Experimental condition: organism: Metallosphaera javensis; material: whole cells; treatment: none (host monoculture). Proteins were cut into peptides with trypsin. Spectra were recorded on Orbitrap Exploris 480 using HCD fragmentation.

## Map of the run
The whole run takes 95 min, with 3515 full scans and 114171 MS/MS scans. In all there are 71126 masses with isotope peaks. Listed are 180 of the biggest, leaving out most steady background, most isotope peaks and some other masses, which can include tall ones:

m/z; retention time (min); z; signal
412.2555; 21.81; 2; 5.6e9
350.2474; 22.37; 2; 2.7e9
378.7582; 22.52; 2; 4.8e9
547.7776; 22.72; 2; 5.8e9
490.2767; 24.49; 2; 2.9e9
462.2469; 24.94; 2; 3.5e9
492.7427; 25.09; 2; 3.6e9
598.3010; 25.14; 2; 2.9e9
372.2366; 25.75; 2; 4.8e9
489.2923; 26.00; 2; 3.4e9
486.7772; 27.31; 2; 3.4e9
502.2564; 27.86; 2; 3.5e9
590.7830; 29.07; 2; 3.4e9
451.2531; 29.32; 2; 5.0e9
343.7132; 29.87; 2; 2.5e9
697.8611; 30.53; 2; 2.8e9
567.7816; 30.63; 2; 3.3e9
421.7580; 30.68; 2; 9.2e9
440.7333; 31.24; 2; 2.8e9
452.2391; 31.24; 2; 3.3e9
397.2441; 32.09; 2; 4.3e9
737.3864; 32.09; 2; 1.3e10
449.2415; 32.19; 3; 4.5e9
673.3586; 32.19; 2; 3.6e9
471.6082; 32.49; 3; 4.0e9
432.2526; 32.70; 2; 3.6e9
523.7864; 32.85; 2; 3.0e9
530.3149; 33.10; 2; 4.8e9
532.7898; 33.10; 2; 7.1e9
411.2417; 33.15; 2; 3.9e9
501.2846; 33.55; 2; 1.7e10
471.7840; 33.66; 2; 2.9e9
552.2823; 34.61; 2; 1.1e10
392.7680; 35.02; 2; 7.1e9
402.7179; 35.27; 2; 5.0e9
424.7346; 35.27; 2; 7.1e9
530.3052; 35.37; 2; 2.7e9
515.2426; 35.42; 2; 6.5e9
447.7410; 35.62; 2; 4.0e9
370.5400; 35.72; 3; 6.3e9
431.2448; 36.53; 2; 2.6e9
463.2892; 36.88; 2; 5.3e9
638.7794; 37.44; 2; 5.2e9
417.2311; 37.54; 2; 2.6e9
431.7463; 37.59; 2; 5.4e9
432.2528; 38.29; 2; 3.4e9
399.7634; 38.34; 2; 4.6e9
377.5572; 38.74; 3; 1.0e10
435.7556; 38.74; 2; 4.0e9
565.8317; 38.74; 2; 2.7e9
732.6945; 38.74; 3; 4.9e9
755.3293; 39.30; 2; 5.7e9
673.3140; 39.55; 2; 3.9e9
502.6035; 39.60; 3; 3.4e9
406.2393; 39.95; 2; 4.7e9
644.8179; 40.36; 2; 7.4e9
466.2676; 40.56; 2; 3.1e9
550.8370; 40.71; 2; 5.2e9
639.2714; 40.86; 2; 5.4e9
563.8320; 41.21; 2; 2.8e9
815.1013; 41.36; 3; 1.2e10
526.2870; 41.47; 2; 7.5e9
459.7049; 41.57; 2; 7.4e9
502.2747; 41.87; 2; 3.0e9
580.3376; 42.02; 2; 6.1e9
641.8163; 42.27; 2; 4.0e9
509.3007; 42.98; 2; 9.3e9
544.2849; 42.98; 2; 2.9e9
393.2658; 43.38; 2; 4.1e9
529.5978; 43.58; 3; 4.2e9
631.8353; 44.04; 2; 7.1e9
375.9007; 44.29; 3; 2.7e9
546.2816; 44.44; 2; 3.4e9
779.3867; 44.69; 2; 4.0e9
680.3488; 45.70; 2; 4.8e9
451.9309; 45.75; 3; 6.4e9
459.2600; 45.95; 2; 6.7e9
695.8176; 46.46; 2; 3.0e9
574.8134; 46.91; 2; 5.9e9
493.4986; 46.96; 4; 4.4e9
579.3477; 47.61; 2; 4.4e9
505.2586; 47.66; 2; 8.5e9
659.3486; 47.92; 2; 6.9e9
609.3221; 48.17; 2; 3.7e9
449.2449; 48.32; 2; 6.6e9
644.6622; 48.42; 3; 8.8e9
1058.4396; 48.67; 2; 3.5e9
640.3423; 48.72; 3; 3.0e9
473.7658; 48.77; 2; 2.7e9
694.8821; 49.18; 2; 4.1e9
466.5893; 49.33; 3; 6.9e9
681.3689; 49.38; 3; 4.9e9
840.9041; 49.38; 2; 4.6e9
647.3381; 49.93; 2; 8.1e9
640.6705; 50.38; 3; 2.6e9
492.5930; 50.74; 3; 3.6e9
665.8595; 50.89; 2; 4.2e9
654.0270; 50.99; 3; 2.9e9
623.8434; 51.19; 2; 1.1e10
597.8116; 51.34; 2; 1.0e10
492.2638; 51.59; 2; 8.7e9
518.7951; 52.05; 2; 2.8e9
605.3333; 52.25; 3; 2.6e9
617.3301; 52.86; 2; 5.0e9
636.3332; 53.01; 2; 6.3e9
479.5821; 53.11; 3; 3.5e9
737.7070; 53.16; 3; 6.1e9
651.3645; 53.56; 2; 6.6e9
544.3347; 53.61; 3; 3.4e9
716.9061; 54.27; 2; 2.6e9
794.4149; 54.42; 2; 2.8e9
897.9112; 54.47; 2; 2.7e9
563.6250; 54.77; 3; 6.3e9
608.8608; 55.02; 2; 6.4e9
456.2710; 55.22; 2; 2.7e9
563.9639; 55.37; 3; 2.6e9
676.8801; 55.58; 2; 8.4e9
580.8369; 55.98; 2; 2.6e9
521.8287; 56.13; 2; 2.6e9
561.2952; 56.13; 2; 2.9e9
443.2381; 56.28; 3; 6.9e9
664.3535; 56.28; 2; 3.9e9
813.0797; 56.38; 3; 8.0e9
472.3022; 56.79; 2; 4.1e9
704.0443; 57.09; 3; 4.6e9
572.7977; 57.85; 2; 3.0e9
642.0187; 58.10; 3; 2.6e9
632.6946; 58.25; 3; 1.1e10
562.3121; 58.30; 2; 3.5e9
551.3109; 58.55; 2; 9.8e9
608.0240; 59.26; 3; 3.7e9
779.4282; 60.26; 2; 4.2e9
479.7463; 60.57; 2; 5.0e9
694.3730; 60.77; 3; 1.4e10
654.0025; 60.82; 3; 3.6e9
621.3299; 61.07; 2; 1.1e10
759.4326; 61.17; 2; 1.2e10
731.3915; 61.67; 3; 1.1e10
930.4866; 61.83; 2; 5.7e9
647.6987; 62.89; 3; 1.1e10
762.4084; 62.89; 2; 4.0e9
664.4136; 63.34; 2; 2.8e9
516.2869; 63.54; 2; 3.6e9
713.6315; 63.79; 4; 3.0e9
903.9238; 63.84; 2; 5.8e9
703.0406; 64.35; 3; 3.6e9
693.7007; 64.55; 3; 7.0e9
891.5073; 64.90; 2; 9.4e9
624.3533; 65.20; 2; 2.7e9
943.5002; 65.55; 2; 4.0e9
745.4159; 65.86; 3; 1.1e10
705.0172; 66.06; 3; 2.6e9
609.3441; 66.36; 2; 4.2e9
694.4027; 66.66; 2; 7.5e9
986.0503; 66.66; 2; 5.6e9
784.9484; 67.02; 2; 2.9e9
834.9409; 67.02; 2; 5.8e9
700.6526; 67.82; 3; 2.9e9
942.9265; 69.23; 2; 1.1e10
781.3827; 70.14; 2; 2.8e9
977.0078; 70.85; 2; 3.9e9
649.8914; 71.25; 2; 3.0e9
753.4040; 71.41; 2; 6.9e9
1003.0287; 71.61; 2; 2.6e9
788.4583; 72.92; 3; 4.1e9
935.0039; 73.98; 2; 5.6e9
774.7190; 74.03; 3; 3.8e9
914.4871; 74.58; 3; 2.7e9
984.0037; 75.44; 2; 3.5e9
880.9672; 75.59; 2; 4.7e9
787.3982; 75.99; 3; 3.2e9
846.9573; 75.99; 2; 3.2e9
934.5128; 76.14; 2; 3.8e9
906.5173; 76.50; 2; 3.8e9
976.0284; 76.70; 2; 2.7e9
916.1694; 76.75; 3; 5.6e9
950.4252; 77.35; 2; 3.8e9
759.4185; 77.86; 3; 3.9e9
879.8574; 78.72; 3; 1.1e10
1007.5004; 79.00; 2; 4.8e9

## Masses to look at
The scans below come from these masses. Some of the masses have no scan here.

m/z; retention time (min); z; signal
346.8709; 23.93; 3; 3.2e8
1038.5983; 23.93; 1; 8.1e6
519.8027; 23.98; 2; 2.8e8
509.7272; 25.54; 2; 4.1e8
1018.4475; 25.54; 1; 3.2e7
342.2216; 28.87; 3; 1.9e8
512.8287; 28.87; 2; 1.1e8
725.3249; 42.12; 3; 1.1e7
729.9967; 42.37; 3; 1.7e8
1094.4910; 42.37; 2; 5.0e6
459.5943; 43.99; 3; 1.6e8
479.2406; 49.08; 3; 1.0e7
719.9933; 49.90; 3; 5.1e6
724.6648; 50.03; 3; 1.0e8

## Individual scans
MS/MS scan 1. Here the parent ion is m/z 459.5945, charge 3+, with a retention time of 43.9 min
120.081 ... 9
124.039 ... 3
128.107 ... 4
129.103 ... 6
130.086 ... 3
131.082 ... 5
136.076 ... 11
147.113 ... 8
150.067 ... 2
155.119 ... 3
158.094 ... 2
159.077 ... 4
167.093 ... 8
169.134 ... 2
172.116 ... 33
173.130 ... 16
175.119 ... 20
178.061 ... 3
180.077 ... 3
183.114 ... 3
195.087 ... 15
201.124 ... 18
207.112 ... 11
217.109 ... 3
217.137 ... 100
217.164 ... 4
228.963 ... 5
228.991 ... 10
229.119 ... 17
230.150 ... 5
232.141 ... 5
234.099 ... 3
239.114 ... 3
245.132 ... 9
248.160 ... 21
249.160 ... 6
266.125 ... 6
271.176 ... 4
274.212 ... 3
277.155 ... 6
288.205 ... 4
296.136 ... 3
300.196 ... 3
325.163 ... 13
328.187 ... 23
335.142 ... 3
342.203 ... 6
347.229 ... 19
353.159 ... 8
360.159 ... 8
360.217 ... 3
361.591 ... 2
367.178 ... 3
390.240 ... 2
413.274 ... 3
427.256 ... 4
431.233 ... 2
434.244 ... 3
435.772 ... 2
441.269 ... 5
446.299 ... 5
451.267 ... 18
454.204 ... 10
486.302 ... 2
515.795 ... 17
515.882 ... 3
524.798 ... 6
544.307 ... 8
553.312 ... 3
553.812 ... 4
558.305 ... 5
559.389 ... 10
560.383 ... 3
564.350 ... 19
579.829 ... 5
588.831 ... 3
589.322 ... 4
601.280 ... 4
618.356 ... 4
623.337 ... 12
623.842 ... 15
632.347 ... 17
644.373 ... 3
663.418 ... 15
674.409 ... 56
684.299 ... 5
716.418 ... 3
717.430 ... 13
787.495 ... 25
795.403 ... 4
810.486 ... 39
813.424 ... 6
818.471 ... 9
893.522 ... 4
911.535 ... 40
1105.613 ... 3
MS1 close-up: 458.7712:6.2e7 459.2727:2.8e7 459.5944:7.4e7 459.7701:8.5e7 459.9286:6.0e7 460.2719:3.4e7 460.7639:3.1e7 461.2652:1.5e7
Candidate sequences:
- ISAGHTFVIYIR, 99%
Peak assignments:
imm F 120.081
imm Y 136.076
y1-NH3 158.094
a2 173.130
y1 175.119
b2-H2O 183.114
b2 201.124
int. AGH 266.125
y2-NH3 271.176
y2 288.205
int. GHT 296.136
int. SAGH 353.159
int. IYI 390.240
y3-NH3 434.244
y3 451.267
y8-H2O^2 515.795
y8^2 524.798
y9-H2O^2 544.307
y9^2 553.312
y9^2+i 553.812
y4 564.350
y10-H2O^2 579.829
y10^2 588.831
y11-H2O^2 623.337
y11-H2O^2+i 623.842
y11^2 632.347
y5 663.418
y6 810.486
b8 813.424
y7-H2O 893.522
y7 911.535
y9 1105.613
Another precursor seems to contribute: MIDLVVTK (2+, m/z 459.77): y1 147.113, b2 245.132, y2 248.160, y3 347.229, b3 360.159, y4 446.299, y6 674.409, y7 787.495

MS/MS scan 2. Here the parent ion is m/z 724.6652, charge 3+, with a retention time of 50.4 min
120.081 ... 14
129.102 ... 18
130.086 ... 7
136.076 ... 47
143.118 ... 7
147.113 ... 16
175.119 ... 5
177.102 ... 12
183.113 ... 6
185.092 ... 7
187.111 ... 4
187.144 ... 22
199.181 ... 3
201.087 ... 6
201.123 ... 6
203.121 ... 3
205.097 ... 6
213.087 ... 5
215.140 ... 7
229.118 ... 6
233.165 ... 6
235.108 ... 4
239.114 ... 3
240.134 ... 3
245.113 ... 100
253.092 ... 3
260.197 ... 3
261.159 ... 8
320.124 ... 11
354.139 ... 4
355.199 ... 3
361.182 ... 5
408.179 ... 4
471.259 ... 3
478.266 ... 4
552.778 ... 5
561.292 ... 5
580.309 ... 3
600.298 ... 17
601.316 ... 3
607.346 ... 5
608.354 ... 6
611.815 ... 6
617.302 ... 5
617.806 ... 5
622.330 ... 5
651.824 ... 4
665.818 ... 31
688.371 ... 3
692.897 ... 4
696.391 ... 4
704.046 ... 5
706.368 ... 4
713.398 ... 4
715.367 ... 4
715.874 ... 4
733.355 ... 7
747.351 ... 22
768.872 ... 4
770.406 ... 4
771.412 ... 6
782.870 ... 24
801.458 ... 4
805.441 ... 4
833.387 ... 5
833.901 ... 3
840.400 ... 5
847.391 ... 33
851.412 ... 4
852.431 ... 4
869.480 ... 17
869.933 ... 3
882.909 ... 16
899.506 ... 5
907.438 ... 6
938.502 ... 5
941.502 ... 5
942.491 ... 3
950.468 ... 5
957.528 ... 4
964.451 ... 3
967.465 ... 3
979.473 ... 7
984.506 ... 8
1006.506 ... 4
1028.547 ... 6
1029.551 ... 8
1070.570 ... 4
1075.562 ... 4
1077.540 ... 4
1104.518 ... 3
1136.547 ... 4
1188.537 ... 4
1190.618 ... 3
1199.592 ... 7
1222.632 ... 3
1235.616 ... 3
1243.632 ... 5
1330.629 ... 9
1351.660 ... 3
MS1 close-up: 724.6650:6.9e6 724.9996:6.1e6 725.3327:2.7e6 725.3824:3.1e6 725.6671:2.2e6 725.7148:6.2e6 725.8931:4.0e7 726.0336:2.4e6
Candidate sequences:
- K(me)GIREDLDEEMYAEAYPE, 35%
- KGIRED(me)LDEEMYAEAYPE, 25%
- KGIRE(me)DLDEEMYAEAYPE, 15%
- KGIR(me)EDLDEEMYAEAYPE, 10%
- something unlisted, 15%
Localization is not certain.
Peak assignments (top candidate):
imm Y 136.076
b2-NH3 183.113
int. AE 201.087
int. DL-CO 201.123
int. DL 229.118
int. YA 235.108
y2 245.113
y3 408.179
b8^2 471.259
b10^2 600.298
b11^2 665.818
b6 713.398
b12^2 747.351
b13^2 782.870
b14^2 847.391
b15^2 882.909
b8 941.502
b10 1199.592
b11 1330.629

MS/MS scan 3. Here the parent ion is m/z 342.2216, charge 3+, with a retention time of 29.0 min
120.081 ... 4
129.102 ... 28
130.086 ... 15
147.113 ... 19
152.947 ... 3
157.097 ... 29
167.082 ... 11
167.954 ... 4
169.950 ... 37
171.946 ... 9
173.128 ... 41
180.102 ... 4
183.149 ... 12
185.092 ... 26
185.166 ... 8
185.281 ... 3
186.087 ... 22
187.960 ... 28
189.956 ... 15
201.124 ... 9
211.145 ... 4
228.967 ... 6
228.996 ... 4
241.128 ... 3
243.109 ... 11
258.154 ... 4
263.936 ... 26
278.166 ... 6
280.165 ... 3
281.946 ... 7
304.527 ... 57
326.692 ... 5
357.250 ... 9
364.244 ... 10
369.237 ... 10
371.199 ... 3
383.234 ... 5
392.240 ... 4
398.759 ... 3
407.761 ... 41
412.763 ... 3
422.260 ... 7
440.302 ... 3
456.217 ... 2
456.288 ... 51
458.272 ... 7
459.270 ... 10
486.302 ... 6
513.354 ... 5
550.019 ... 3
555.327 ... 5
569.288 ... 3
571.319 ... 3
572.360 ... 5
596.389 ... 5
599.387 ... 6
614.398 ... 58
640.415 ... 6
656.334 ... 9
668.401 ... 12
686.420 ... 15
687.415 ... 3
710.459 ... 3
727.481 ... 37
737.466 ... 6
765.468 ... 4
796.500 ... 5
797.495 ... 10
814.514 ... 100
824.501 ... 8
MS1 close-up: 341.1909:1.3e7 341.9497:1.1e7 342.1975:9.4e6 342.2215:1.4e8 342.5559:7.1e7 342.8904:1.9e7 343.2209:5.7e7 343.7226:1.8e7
Candidate sequences:
- LPSITRPIK, 99%
Peak assignments:
y1-H2O 129.102
y1-NH3 130.086
y1 147.113
int. PS-CO 157.097
int. PS-H2O 167.082
int. SI-CO 173.128
a2 183.149
int. PS 185.092
int. SI 201.124
b2 211.145
int. TR 258.154
b3-H2O 280.165
y8^3 304.527
y3 357.250
y6^2 364.244
b7^2 383.234
y7-H2O^2 398.759
y7^2 407.761
y8^2 456.288
int. SITR 458.272
y4 513.354
int. PSITR 555.327
y5-H2O 596.389
y5 614.398
y6-NH3 710.459
y6 727.481
a7 737.466
b7 765.468
y7-H2O 796.500
y7-NH3 797.495
y7 814.514

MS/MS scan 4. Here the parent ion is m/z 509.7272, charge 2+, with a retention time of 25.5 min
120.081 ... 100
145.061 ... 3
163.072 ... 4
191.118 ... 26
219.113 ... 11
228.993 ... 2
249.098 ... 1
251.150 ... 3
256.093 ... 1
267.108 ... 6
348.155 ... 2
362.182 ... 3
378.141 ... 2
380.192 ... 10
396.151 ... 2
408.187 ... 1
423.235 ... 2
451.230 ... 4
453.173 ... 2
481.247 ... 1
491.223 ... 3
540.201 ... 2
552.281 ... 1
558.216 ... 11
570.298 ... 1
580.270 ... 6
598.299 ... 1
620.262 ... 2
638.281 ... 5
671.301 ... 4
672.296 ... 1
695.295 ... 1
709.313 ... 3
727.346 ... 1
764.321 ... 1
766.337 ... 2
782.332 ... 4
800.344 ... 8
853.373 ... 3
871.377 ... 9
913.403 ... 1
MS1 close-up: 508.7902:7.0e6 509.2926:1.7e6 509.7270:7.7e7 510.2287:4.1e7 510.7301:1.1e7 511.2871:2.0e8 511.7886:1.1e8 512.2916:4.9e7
Candidate sequences:
- FAEIHEEGS, 99%
Peak assignments:
imm F 120.081
y2-H2O 145.061
y2 163.072
a2 191.118
b2 219.113
int. HE-H2O 249.098
int. IH 251.150
int. HE 267.108
b3 348.155
int. EIH-H2O 362.182
int. HEE-H2O 378.141
int. EIH 380.192
int. HEE 396.151
int. AEIH 451.230
int. HEEG 453.173
y5-H2O 540.201
y5 558.216
b5 598.299
y6 671.301
b6 727.346
y7-H2O 782.332
y7 800.344
y8-H2O 853.373
y8 871.377
b8 913.403

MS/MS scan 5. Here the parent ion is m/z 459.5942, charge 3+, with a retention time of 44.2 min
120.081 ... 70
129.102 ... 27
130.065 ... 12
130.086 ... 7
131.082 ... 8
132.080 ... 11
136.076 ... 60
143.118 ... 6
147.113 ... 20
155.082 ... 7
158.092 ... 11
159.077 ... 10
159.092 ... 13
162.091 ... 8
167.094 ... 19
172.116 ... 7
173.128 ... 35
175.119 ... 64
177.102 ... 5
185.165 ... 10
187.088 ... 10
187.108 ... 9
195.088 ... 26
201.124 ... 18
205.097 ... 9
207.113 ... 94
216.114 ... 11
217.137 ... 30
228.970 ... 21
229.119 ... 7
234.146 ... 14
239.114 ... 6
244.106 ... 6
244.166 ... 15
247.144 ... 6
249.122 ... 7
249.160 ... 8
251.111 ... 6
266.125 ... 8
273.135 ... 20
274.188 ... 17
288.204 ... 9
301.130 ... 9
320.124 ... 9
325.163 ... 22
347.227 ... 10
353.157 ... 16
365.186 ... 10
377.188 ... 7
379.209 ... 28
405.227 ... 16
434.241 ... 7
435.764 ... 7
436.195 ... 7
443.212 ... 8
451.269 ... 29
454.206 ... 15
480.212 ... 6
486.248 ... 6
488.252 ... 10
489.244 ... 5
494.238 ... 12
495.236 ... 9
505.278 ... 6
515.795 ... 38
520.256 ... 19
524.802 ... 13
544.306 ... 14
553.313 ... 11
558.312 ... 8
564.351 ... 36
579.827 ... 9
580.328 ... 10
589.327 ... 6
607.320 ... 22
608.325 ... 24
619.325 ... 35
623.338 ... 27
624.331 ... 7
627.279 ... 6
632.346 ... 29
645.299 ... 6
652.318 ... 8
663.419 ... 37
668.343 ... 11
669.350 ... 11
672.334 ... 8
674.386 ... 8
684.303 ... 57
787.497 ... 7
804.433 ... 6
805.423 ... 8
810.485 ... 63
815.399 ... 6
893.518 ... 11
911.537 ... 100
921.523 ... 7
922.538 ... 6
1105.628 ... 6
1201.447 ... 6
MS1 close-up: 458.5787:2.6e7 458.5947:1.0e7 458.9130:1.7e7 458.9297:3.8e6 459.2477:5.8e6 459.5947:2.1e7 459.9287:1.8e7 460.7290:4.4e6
Same precursor as scan 1 and at about the same time. The peaks in common include scan 1's y4, y5, y6, y7, y8^2, y9, y9^2 and y11^2.
Candidate sequences:
- ISAGHTFVIYIR, 99%
Peak assignments:
imm F 120.081
int. SA-CO 131.082
imm Y 136.076
y1-NH3 158.092
int. SA 159.077
int. GH-CO 167.094
a2 173.128
y1 175.119
int. GH 195.088
b2 201.124
int. HT 239.114
a3 244.166
int. FV 247.144
int. TF 249.122
int. AGH 266.125
y2 288.204
int. SAGH 353.157
y3-NH3 434.241
y3 451.269
y8-H2O^2 515.795
y8^2 524.802
y9-H2O^2 544.306
y9^2 553.313
y4 564.351
y10-H2O^2 579.827
y10-H2O^2+i 580.328
y11-H2O^2 623.338
y11^2 632.346
y5 663.419
y6 810.485
y7-H2O 893.518
y7 911.537
y9 1105.628
Another precursor seems to contribute: SFGFDMSK (2+, m/z 459.70): y1 147.113, y2 234.146, y3 365.186, y4 480.212, y5 627.279, y6 684.303

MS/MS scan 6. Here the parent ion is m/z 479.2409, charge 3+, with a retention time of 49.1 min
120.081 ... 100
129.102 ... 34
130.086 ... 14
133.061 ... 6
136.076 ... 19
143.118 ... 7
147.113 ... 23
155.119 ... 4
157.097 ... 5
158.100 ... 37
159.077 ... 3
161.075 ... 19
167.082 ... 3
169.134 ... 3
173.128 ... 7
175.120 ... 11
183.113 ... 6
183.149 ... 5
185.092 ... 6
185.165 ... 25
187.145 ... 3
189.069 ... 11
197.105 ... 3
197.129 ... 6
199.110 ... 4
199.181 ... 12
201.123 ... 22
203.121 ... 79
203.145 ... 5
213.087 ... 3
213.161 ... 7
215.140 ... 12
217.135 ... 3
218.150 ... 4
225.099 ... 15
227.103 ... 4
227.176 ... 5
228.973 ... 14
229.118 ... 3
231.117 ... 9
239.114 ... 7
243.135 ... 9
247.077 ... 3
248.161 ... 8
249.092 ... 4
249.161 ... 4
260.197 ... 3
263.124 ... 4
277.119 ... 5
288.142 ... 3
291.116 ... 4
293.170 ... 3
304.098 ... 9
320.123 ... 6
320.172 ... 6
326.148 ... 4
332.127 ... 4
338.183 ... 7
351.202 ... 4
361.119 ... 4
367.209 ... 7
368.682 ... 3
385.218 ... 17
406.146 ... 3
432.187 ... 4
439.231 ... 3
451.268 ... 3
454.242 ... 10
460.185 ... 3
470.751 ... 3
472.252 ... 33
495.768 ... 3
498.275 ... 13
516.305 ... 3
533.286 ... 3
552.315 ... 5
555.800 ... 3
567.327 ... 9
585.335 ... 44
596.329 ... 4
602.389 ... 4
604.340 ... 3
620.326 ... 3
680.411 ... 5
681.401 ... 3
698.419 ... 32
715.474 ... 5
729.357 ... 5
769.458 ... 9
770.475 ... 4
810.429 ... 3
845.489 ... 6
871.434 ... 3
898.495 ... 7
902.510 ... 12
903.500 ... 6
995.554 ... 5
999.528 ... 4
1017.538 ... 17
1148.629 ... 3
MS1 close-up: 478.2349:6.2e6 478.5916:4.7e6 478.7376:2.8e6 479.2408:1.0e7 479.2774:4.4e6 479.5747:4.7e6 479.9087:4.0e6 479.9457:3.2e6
Candidate sequences:
- MVGMDGFILSHTK, 99%
Peak assignments:
imm F 120.081
y1-H2O 129.102
y1-NH3 130.086
y1 147.113
int. VG 157.097
int. GM-CO 161.075
int. LS-CO 173.128
int. LS-H2O 183.113
int. GM 189.069
int. SH-CO 197.105
int. IL-CO 199.181
int. LS 201.123
a2 203.121
int. SH 225.099
int. IL 227.176
b2 231.117
int. HT 239.114
int. MD 247.077
y2 248.161
b3 288.142
y5^2 293.170
int. GMD 304.098
int. DGF 320.123
int. LSH-H2O 320.172
int. SHT 326.148
int. LSH 338.183
int. GMDG 361.119
y3-H2O 367.209
y3 385.218
int. LSHT 439.231
int. ILSH 451.268
y4-H2O 454.242
y4 472.252
y5-H2O 567.327
y5 585.335
y6-H2O 680.411
y6 698.419
y7 845.489
y8 902.510
y9-H2O 999.528
y9 1017.538

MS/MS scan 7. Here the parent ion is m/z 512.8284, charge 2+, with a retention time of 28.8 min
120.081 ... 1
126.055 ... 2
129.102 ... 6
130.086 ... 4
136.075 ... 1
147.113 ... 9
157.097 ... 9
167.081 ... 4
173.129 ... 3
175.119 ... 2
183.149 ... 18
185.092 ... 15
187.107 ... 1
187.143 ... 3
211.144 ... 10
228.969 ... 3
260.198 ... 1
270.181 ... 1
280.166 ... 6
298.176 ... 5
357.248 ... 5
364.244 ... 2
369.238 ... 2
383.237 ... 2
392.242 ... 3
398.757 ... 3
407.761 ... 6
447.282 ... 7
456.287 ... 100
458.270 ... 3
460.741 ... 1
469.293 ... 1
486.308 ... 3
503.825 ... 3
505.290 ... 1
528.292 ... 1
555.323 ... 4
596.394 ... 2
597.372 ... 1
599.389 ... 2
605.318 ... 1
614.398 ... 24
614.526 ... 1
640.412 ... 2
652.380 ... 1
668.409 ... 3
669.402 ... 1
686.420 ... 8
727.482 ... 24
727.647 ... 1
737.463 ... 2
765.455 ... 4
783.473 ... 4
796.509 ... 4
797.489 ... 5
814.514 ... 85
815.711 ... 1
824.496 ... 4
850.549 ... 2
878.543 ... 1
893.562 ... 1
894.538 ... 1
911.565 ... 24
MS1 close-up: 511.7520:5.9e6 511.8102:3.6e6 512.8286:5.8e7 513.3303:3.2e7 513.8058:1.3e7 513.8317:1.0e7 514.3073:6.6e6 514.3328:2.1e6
Same neutral mass as scan 3, at another charge and at about the same time. Shared peaks include that scan's y1, y3, y5, y6, y6^2, y7, y7^2 and y8^2.
Candidate sequences:
- LPSITRPIK, 99%
Peak assignments:
y1-H2O 129.102
y1-NH3 130.086
y1 147.113
int. PS-CO 157.097
int. PS-H2O 167.081
a2 183.149
int. PS 185.092
b2 211.144
y2 260.198
a3 270.181
b3-H2O 280.166
b3 298.176
y3 357.248
y6^2 364.244
b7^2 383.237
y7-H2O^2 398.757
y7^2 407.761
y8-H2O^2 447.282
y8^2 456.287
int. SITR 458.270
parent-H2O^2 503.825
int. PSITR 555.323
y5-NH3 597.372
y5 614.398
a6 640.412
int. PSITRP 652.380
b6 668.409
y6 727.482
a7 737.463
b7 765.455
y7-H2O 796.509
y7-NH3 797.489
y7 814.514
a8 850.549
b8 878.543
y8-H2O 893.562
y8-NH3 894.538
y8 911.565

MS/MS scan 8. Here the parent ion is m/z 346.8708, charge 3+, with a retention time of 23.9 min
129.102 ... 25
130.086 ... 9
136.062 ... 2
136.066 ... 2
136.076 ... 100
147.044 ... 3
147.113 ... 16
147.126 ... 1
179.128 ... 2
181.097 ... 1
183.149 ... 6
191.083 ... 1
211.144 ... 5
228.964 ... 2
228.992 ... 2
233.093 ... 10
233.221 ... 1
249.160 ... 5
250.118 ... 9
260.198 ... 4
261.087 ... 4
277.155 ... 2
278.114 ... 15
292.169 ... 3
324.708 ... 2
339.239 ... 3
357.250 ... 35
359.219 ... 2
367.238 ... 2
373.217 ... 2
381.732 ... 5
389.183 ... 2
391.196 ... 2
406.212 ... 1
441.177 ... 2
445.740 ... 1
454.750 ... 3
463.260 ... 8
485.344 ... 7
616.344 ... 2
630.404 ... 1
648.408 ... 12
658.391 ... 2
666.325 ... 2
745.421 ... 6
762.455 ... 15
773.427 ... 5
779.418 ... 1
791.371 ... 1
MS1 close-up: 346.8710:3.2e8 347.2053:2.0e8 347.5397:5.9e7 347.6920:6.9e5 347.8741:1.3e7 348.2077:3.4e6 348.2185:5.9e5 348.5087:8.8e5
Candidate sequences:
- IYNYKPLK, 99%
Peak assignments:
y1-H2O 129.102
y1-NH3 130.086
imm Y 136.076
y1 147.113
y3^2 179.128
int. PL-CO 183.149
int. PL 211.144
a2 249.160
int. YN-CO 250.118
y2 260.198
b2 277.155
int. YN 278.114
y5^2 324.708
y3-H2O 339.239
y3 357.250
y6-NH3^2 373.217
y6^2 381.732
b3 391.196
int. NYK 406.212
int. YNY 441.177
y7-NH3^2 454.750
y7^2 463.260
y4 485.344
y5 648.408
y6-NH3 745.421
y6 762.455
b6 779.418

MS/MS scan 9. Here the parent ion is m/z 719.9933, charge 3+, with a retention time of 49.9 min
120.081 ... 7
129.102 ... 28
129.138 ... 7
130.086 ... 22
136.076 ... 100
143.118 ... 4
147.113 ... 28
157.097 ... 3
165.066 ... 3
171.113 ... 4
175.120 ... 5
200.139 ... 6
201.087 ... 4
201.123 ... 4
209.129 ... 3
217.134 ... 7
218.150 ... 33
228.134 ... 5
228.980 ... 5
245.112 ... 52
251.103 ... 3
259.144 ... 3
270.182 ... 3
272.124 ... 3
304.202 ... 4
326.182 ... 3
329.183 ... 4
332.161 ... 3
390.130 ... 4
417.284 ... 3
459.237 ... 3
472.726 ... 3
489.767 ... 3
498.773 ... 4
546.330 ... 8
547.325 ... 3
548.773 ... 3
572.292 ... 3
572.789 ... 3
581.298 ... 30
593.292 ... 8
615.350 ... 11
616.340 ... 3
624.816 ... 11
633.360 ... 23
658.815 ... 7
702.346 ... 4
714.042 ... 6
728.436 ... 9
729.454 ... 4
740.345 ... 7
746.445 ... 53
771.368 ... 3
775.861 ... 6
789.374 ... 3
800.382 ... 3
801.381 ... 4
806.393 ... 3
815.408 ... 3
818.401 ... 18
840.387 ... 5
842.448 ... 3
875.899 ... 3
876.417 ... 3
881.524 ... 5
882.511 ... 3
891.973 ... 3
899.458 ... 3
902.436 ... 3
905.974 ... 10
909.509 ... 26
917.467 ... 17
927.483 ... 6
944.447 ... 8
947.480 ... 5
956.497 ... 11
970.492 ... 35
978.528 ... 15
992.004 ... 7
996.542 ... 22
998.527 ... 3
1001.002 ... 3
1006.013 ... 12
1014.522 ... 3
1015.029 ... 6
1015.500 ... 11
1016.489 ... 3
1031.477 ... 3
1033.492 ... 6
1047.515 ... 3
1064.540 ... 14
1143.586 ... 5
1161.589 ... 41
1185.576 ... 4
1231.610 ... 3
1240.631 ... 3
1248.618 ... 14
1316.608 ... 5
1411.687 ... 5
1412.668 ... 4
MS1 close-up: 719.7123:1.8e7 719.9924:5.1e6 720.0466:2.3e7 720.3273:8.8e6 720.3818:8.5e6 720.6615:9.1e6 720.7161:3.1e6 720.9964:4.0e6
Candidate sequences:
- KGIREDLDEEMYAEAYPE, 90%
Peak assignments:
imm Y 136.076
y2 245.112
int. AEA 272.124
int. AYP 332.161
b10^2 593.292
b11^2 658.815
b12^2 740.345
b13^2 775.861
b14^2 840.387
b15^2 875.899
b8 927.483
b10 1185.576
b11 1316.608

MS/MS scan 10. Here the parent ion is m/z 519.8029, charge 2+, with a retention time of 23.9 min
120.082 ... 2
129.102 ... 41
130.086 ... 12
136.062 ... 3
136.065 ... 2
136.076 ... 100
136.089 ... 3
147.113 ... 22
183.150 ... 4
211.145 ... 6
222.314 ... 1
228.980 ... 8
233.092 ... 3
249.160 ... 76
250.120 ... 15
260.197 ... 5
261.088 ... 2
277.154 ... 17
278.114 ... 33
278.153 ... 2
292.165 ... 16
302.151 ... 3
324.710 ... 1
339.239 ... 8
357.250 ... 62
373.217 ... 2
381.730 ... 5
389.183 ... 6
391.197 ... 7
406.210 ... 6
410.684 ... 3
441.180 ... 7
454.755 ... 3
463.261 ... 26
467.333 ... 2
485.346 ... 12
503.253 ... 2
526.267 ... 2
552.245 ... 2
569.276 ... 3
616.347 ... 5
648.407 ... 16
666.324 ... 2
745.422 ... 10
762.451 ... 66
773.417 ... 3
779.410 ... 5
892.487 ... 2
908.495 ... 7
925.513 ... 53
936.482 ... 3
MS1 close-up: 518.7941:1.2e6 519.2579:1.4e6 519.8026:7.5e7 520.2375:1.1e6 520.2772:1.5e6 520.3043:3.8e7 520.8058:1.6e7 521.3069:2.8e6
Same neutral mass as scan 8, at another charge and at about the same time. Recurring here: that scan's y2, y3, y4, y5, y5^2, y6, y6^2 and y7^2.
Candidate sequences:
- IYNYKPLK, 99%
Peak assignments:
y1-H2O 129.102
y1-NH3 130.086
imm Y 136.076
y1 147.113
int. PL-CO 183.150
int. PL 211.145
a2 249.160
int. YN-CO 250.120
y2 260.197
b2 277.154
int. YN 278.114
int. YK 292.165
y5^2 324.710
y3-H2O 339.239
y3 357.250
y6-NH3^2 373.217
y6^2 381.730
b3 391.197
int. NYK 406.210
int. YNY 441.180
y7^2 463.261
y4-H2O 467.333
y4 485.346
int. YNYK 569.276
y5 648.407
y6-NH3 745.422
y6 762.451
b6 779.410
b7 892.487
y7-NH3 908.495
y7 925.513

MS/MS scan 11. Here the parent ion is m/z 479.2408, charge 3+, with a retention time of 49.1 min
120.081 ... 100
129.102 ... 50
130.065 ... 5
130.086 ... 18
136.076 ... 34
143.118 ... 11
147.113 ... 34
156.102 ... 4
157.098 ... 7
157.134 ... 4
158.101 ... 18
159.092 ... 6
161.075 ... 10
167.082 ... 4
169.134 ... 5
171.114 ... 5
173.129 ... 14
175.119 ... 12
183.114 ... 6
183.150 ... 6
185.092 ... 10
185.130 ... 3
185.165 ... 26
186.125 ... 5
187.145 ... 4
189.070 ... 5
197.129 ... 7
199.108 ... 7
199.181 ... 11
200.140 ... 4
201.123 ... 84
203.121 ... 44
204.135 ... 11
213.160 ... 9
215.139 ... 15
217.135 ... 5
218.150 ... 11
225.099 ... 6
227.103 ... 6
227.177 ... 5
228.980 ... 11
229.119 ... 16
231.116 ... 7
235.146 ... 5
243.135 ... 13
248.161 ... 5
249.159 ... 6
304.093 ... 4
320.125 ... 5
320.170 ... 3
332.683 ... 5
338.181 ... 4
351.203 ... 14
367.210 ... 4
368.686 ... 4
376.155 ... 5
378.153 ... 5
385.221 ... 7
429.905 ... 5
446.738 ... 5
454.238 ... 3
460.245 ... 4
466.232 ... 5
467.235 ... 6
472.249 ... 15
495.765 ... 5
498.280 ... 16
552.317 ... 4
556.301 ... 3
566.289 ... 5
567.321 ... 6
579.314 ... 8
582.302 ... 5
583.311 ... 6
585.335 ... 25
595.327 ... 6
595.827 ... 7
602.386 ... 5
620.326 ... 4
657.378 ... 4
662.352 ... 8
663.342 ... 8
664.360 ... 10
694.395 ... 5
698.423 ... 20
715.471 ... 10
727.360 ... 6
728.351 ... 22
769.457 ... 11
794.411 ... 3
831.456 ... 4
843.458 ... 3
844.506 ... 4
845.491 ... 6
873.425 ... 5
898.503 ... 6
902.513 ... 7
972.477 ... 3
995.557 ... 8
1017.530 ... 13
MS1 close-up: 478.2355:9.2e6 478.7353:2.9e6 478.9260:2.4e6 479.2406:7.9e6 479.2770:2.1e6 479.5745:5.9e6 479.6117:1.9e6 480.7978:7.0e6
Same precursor as scan 6 and at about the same time. Shared peaks include that scan's y2, y3, y4, y5, y6, y7, y8 and y9.
Candidate sequences:
- MVGMDGFILSHTK, 99%
Peak assignments:
imm F 120.081
y1-H2O 129.102
y1-NH3 130.086
y1 147.113
a2 203.121
b2 231.116
y2 248.161
int. DGF 320.125
int. LSH-H2O 320.170
int. LSH 338.181
y3-H2O 367.210
y3 385.221
y4-H2O 454.238
y4 472.249
y5-H2O 567.321
y5 585.335
y6 698.423
y7 845.491
y8 902.513
y9 1017.530

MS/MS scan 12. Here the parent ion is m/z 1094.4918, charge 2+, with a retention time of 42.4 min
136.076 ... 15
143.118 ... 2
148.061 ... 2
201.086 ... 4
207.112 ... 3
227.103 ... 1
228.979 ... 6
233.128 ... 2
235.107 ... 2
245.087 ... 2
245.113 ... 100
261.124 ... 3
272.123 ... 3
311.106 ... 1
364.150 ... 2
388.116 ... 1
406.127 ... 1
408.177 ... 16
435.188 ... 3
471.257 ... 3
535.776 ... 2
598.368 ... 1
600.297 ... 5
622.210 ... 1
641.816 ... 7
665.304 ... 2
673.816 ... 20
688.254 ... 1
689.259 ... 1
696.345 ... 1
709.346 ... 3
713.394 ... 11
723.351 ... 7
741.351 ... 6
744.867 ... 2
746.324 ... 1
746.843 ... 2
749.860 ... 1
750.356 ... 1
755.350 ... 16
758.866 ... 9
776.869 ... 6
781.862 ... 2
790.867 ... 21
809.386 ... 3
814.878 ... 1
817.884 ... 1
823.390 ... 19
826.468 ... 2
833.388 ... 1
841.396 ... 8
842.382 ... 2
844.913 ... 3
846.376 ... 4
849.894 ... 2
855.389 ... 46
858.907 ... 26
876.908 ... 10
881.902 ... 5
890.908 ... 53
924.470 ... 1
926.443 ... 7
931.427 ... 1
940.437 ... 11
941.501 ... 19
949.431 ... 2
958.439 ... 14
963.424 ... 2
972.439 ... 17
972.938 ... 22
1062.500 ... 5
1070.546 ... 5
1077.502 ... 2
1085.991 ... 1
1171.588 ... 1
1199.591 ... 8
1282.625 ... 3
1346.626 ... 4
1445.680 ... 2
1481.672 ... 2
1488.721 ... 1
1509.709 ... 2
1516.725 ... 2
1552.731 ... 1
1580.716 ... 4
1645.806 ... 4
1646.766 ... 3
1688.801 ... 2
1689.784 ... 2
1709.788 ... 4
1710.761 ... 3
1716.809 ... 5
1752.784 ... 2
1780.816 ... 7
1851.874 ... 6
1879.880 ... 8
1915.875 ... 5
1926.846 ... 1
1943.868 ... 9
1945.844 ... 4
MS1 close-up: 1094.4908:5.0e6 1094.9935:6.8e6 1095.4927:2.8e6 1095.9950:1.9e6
Relative to scan 9, this peptide measures about 30.01 Da heavier. Recurring here: that scan's y2. Shifted by that mass, divided by the ion's charge: scan 9's b11 to 1346.626, b11^2 to 673.816, b12^2 to 755.350, b13^2 to 790.867, b14^2 to 855.389.
Candidate sequences:
- K(me)GIREDLDEEM(ox)YAEAYPE, 80%
- something unlisted, 20%
Peak assignments:
imm Y 136.076
y1 148.061
int. AE 201.086
int. YA-CO 207.112
y2-H2O 227.103
int. YP-CO 233.128
int. YA 235.107
y2 245.113
int. YP 261.124
int. AEA 272.123
int. M(ox)Y 311.106
int. YAE 364.150
int. EEM(ox)-H2O 388.116
int. EEM(ox) 406.127
y3 408.177
int. YAEA 435.188
b9^2 535.776
b5 598.368
b10^2 600.297
b11-NH3^2 665.304
b11^2 673.816
b6 713.394
b12^2 755.350
b13-H2O^2 781.862
b13^2 790.867
b14-H2O^2 846.376
b14^2 855.389
b15-H2O^2 881.902
b15^2 890.908
b8-NH3 924.470
b8 941.501
b16-H2O^2 963.424
b16^2 972.439
b16^2+i 972.938
b9 1070.546
a10 1171.588
b10 1199.591
b11-CH4SO 1282.625
b11 1346.626
b13-CH4SO 1516.725
a13 1552.731
b13 1580.716
b15-CH4SO 1716.809
b15 1780.816
b16-CH4SO 1879.880
a16 1915.875
b16-NH3 1926.846
b16 1943.868

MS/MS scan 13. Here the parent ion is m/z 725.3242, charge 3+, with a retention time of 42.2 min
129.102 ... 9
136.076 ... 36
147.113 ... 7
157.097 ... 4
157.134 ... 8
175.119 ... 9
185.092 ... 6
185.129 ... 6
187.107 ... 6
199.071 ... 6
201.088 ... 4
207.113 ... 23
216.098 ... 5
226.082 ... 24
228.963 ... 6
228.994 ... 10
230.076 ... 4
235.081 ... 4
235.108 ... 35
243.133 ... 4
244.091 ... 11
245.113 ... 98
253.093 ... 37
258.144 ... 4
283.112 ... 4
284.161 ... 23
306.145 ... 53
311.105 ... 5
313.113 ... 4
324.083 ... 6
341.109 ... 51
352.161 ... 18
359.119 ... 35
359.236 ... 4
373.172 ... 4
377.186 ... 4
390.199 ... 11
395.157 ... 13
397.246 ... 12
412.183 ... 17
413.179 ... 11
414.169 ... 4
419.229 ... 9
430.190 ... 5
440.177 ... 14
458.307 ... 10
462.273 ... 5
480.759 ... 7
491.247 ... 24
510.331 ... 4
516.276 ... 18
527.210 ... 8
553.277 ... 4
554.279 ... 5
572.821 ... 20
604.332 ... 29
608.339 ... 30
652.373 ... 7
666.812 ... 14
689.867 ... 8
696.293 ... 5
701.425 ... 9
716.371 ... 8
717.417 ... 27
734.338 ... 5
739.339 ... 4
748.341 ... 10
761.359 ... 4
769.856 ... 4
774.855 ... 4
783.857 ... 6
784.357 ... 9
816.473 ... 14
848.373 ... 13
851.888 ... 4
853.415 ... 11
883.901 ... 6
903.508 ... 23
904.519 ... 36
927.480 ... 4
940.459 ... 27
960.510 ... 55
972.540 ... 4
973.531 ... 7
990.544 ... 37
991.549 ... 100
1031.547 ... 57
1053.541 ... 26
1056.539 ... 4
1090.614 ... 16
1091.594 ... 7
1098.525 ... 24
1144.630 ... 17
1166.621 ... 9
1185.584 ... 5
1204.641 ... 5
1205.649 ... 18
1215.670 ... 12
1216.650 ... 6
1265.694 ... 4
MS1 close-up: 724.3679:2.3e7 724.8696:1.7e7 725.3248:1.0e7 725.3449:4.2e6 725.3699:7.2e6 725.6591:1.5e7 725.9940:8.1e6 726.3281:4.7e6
Against scan 9, this peptide measures about 15.99 Da heavier. Recurring here: that scan's b8, b10 and y2. Moved by the same mass, divided by the ion's charge: that scan's b11^2 to 666.812, b12^2 to 748.341, b13^2 to 783.857, b14^2 to 848.373, b15^2 to 883.901.
Candidate sequences:
- KGIREDLDEEM(ox)YAEAYPE, 90%
Peak assignments:
imm Y 136.076
y2 245.113
b5-NH3^2 284.161
b11^2 666.812
b12-H2O^2 739.339
b12^2 748.341
b13-H2O^2 774.855
b13^2 783.857
b13^2+i 784.357
b14^2 848.373
b15^2 883.901
b8 927.480
b9 1056.539
b10 1185.584

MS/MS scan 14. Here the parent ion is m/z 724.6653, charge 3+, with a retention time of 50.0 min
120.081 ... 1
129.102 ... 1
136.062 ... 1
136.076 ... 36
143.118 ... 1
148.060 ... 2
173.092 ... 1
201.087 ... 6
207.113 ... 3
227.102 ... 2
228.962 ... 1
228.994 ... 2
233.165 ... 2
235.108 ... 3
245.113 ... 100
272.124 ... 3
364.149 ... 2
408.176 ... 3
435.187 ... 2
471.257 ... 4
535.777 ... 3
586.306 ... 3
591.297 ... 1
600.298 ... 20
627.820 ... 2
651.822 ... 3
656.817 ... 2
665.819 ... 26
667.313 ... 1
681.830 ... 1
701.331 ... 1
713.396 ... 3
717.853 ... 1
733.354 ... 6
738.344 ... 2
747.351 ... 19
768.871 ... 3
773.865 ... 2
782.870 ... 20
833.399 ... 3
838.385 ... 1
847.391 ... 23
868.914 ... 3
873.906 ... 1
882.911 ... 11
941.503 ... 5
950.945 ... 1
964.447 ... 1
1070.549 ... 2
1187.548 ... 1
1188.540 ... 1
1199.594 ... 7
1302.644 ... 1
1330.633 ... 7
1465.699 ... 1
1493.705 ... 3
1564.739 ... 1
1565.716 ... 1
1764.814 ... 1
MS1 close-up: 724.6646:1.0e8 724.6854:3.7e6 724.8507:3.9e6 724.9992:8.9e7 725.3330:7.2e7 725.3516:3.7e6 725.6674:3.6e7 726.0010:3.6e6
Candidate sequences:
- K(me)GIREDLDEEMYAEAYPE, 45%
- KGIRED(me)LDEEMYAEAYPE, 20%
- KGIRE(me)DLDEEMYAEAYPE, 10%
- KGIR(me)EDLDEEMYAEAYPE, 10%
- something unlisted, 15%
Localization is not certain.
Peak assignments (top candidate):
imm Y 136.076
y1 148.060
int. AE-CO 173.092
int. AE 201.087
int. YA-CO 207.113
y2-H2O 227.102
int. YA 235.108
y2 245.113
int. AEA 272.124
int. YAE 364.149
y3 408.176
int. YAEA 435.187
b8^2 471.257
b9^2 535.777
b10-H2O^2 591.297
b10^2 600.298
b11-H2O^2 656.817
b11^2 665.819
b6 713.396
b12-H2O^2 738.344
b12^2 747.351
b13-H2O^2 773.865
b13^2 782.870
b14-H2O^2 838.385
b14^2 847.391
b15-H2O^2 873.906
b15^2 882.911
b8 941.503
b16^2 964.447
b9 1070.549
b10 1199.594
a11 1302.644
b11 1330.633
a12 1465.699
b12 1493.705
b13 1564.739
b15 1764.814

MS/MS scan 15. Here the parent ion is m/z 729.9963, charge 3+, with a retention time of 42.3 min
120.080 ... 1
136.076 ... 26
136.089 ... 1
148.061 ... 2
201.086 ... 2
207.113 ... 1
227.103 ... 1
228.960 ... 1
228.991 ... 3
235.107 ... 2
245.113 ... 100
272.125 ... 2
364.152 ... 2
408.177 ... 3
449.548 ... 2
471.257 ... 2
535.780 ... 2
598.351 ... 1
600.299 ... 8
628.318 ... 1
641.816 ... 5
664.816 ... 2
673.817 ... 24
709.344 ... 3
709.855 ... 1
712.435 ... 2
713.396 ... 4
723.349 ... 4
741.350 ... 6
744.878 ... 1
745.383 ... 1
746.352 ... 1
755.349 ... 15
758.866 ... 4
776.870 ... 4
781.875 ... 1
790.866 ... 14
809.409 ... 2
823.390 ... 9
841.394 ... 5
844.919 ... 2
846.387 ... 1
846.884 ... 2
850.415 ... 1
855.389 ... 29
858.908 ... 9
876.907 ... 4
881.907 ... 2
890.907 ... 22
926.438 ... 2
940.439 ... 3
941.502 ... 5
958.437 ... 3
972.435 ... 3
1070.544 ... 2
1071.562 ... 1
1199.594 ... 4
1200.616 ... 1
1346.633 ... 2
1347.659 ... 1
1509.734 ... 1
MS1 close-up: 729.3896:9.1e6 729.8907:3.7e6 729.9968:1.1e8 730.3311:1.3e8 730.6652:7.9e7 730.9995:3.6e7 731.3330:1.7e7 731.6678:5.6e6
Candidate sequences:
- K(me)GIREDLDEEM(ox)YAEAYPE, 40%
- KGIRED(me)LDEEM(ox)YAEAYPE, 25%
- KGIRE(me)DLDEEM(ox)YAEAYPE, 15%
- KGIR(me)EDLDEEM(ox)YAEAYPE, 10%
Localization is not certain.
Peak assignments (top candidate):
imm Y 136.076
y1 148.061
int. AE 201.086
int. YA-CO 207.113
y2-H2O 227.103
int. YA 235.107
y2 245.113
int. AEA 272.125
int. YAE 364.152
y3 408.177
b8^2 471.257
b9^2 535.780
b10^2 600.299
b11-H2O^2 664.816
b11^2 673.817
b6 713.396
b12-H2O^2 746.352
b12^2 755.349
b13^2 790.866
b14-H2O^2 846.387
b14-NH3^2 846.884
b14^2 855.389
b15-H2O^2 881.907
b15^2 890.907
b8 941.502
b16^2 972.435
b9 1070.544
b10 1199.594
b11 1346.633

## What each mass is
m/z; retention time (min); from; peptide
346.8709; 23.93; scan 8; IYNYKPLK
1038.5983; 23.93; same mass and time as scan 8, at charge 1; IYNYKPLK
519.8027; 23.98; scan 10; IYNYKPLK
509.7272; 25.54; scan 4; FAEIHEEGS
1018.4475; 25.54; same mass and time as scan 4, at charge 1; FAEIHEEGS
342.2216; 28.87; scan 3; LPSITRPIK
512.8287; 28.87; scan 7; LPSITRPIK
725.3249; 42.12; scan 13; KGIREDLDEEM(ox)YAEAYPE
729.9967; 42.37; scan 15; K(me)GIREDLDEEM(ox)YAEAYPE (site uncertain)
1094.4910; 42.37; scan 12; K(me)GIREDLDEEM(ox)YAEAYPE (uncertain)
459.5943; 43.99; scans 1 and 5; ISAGHTFVIYIR
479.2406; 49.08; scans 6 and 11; MVGMDGFILSHTK
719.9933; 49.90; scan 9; KGIREDLDEEMYAEAYPE
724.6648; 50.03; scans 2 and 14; K(me)GIREDLDEEMYAEAYPE (site uncertain)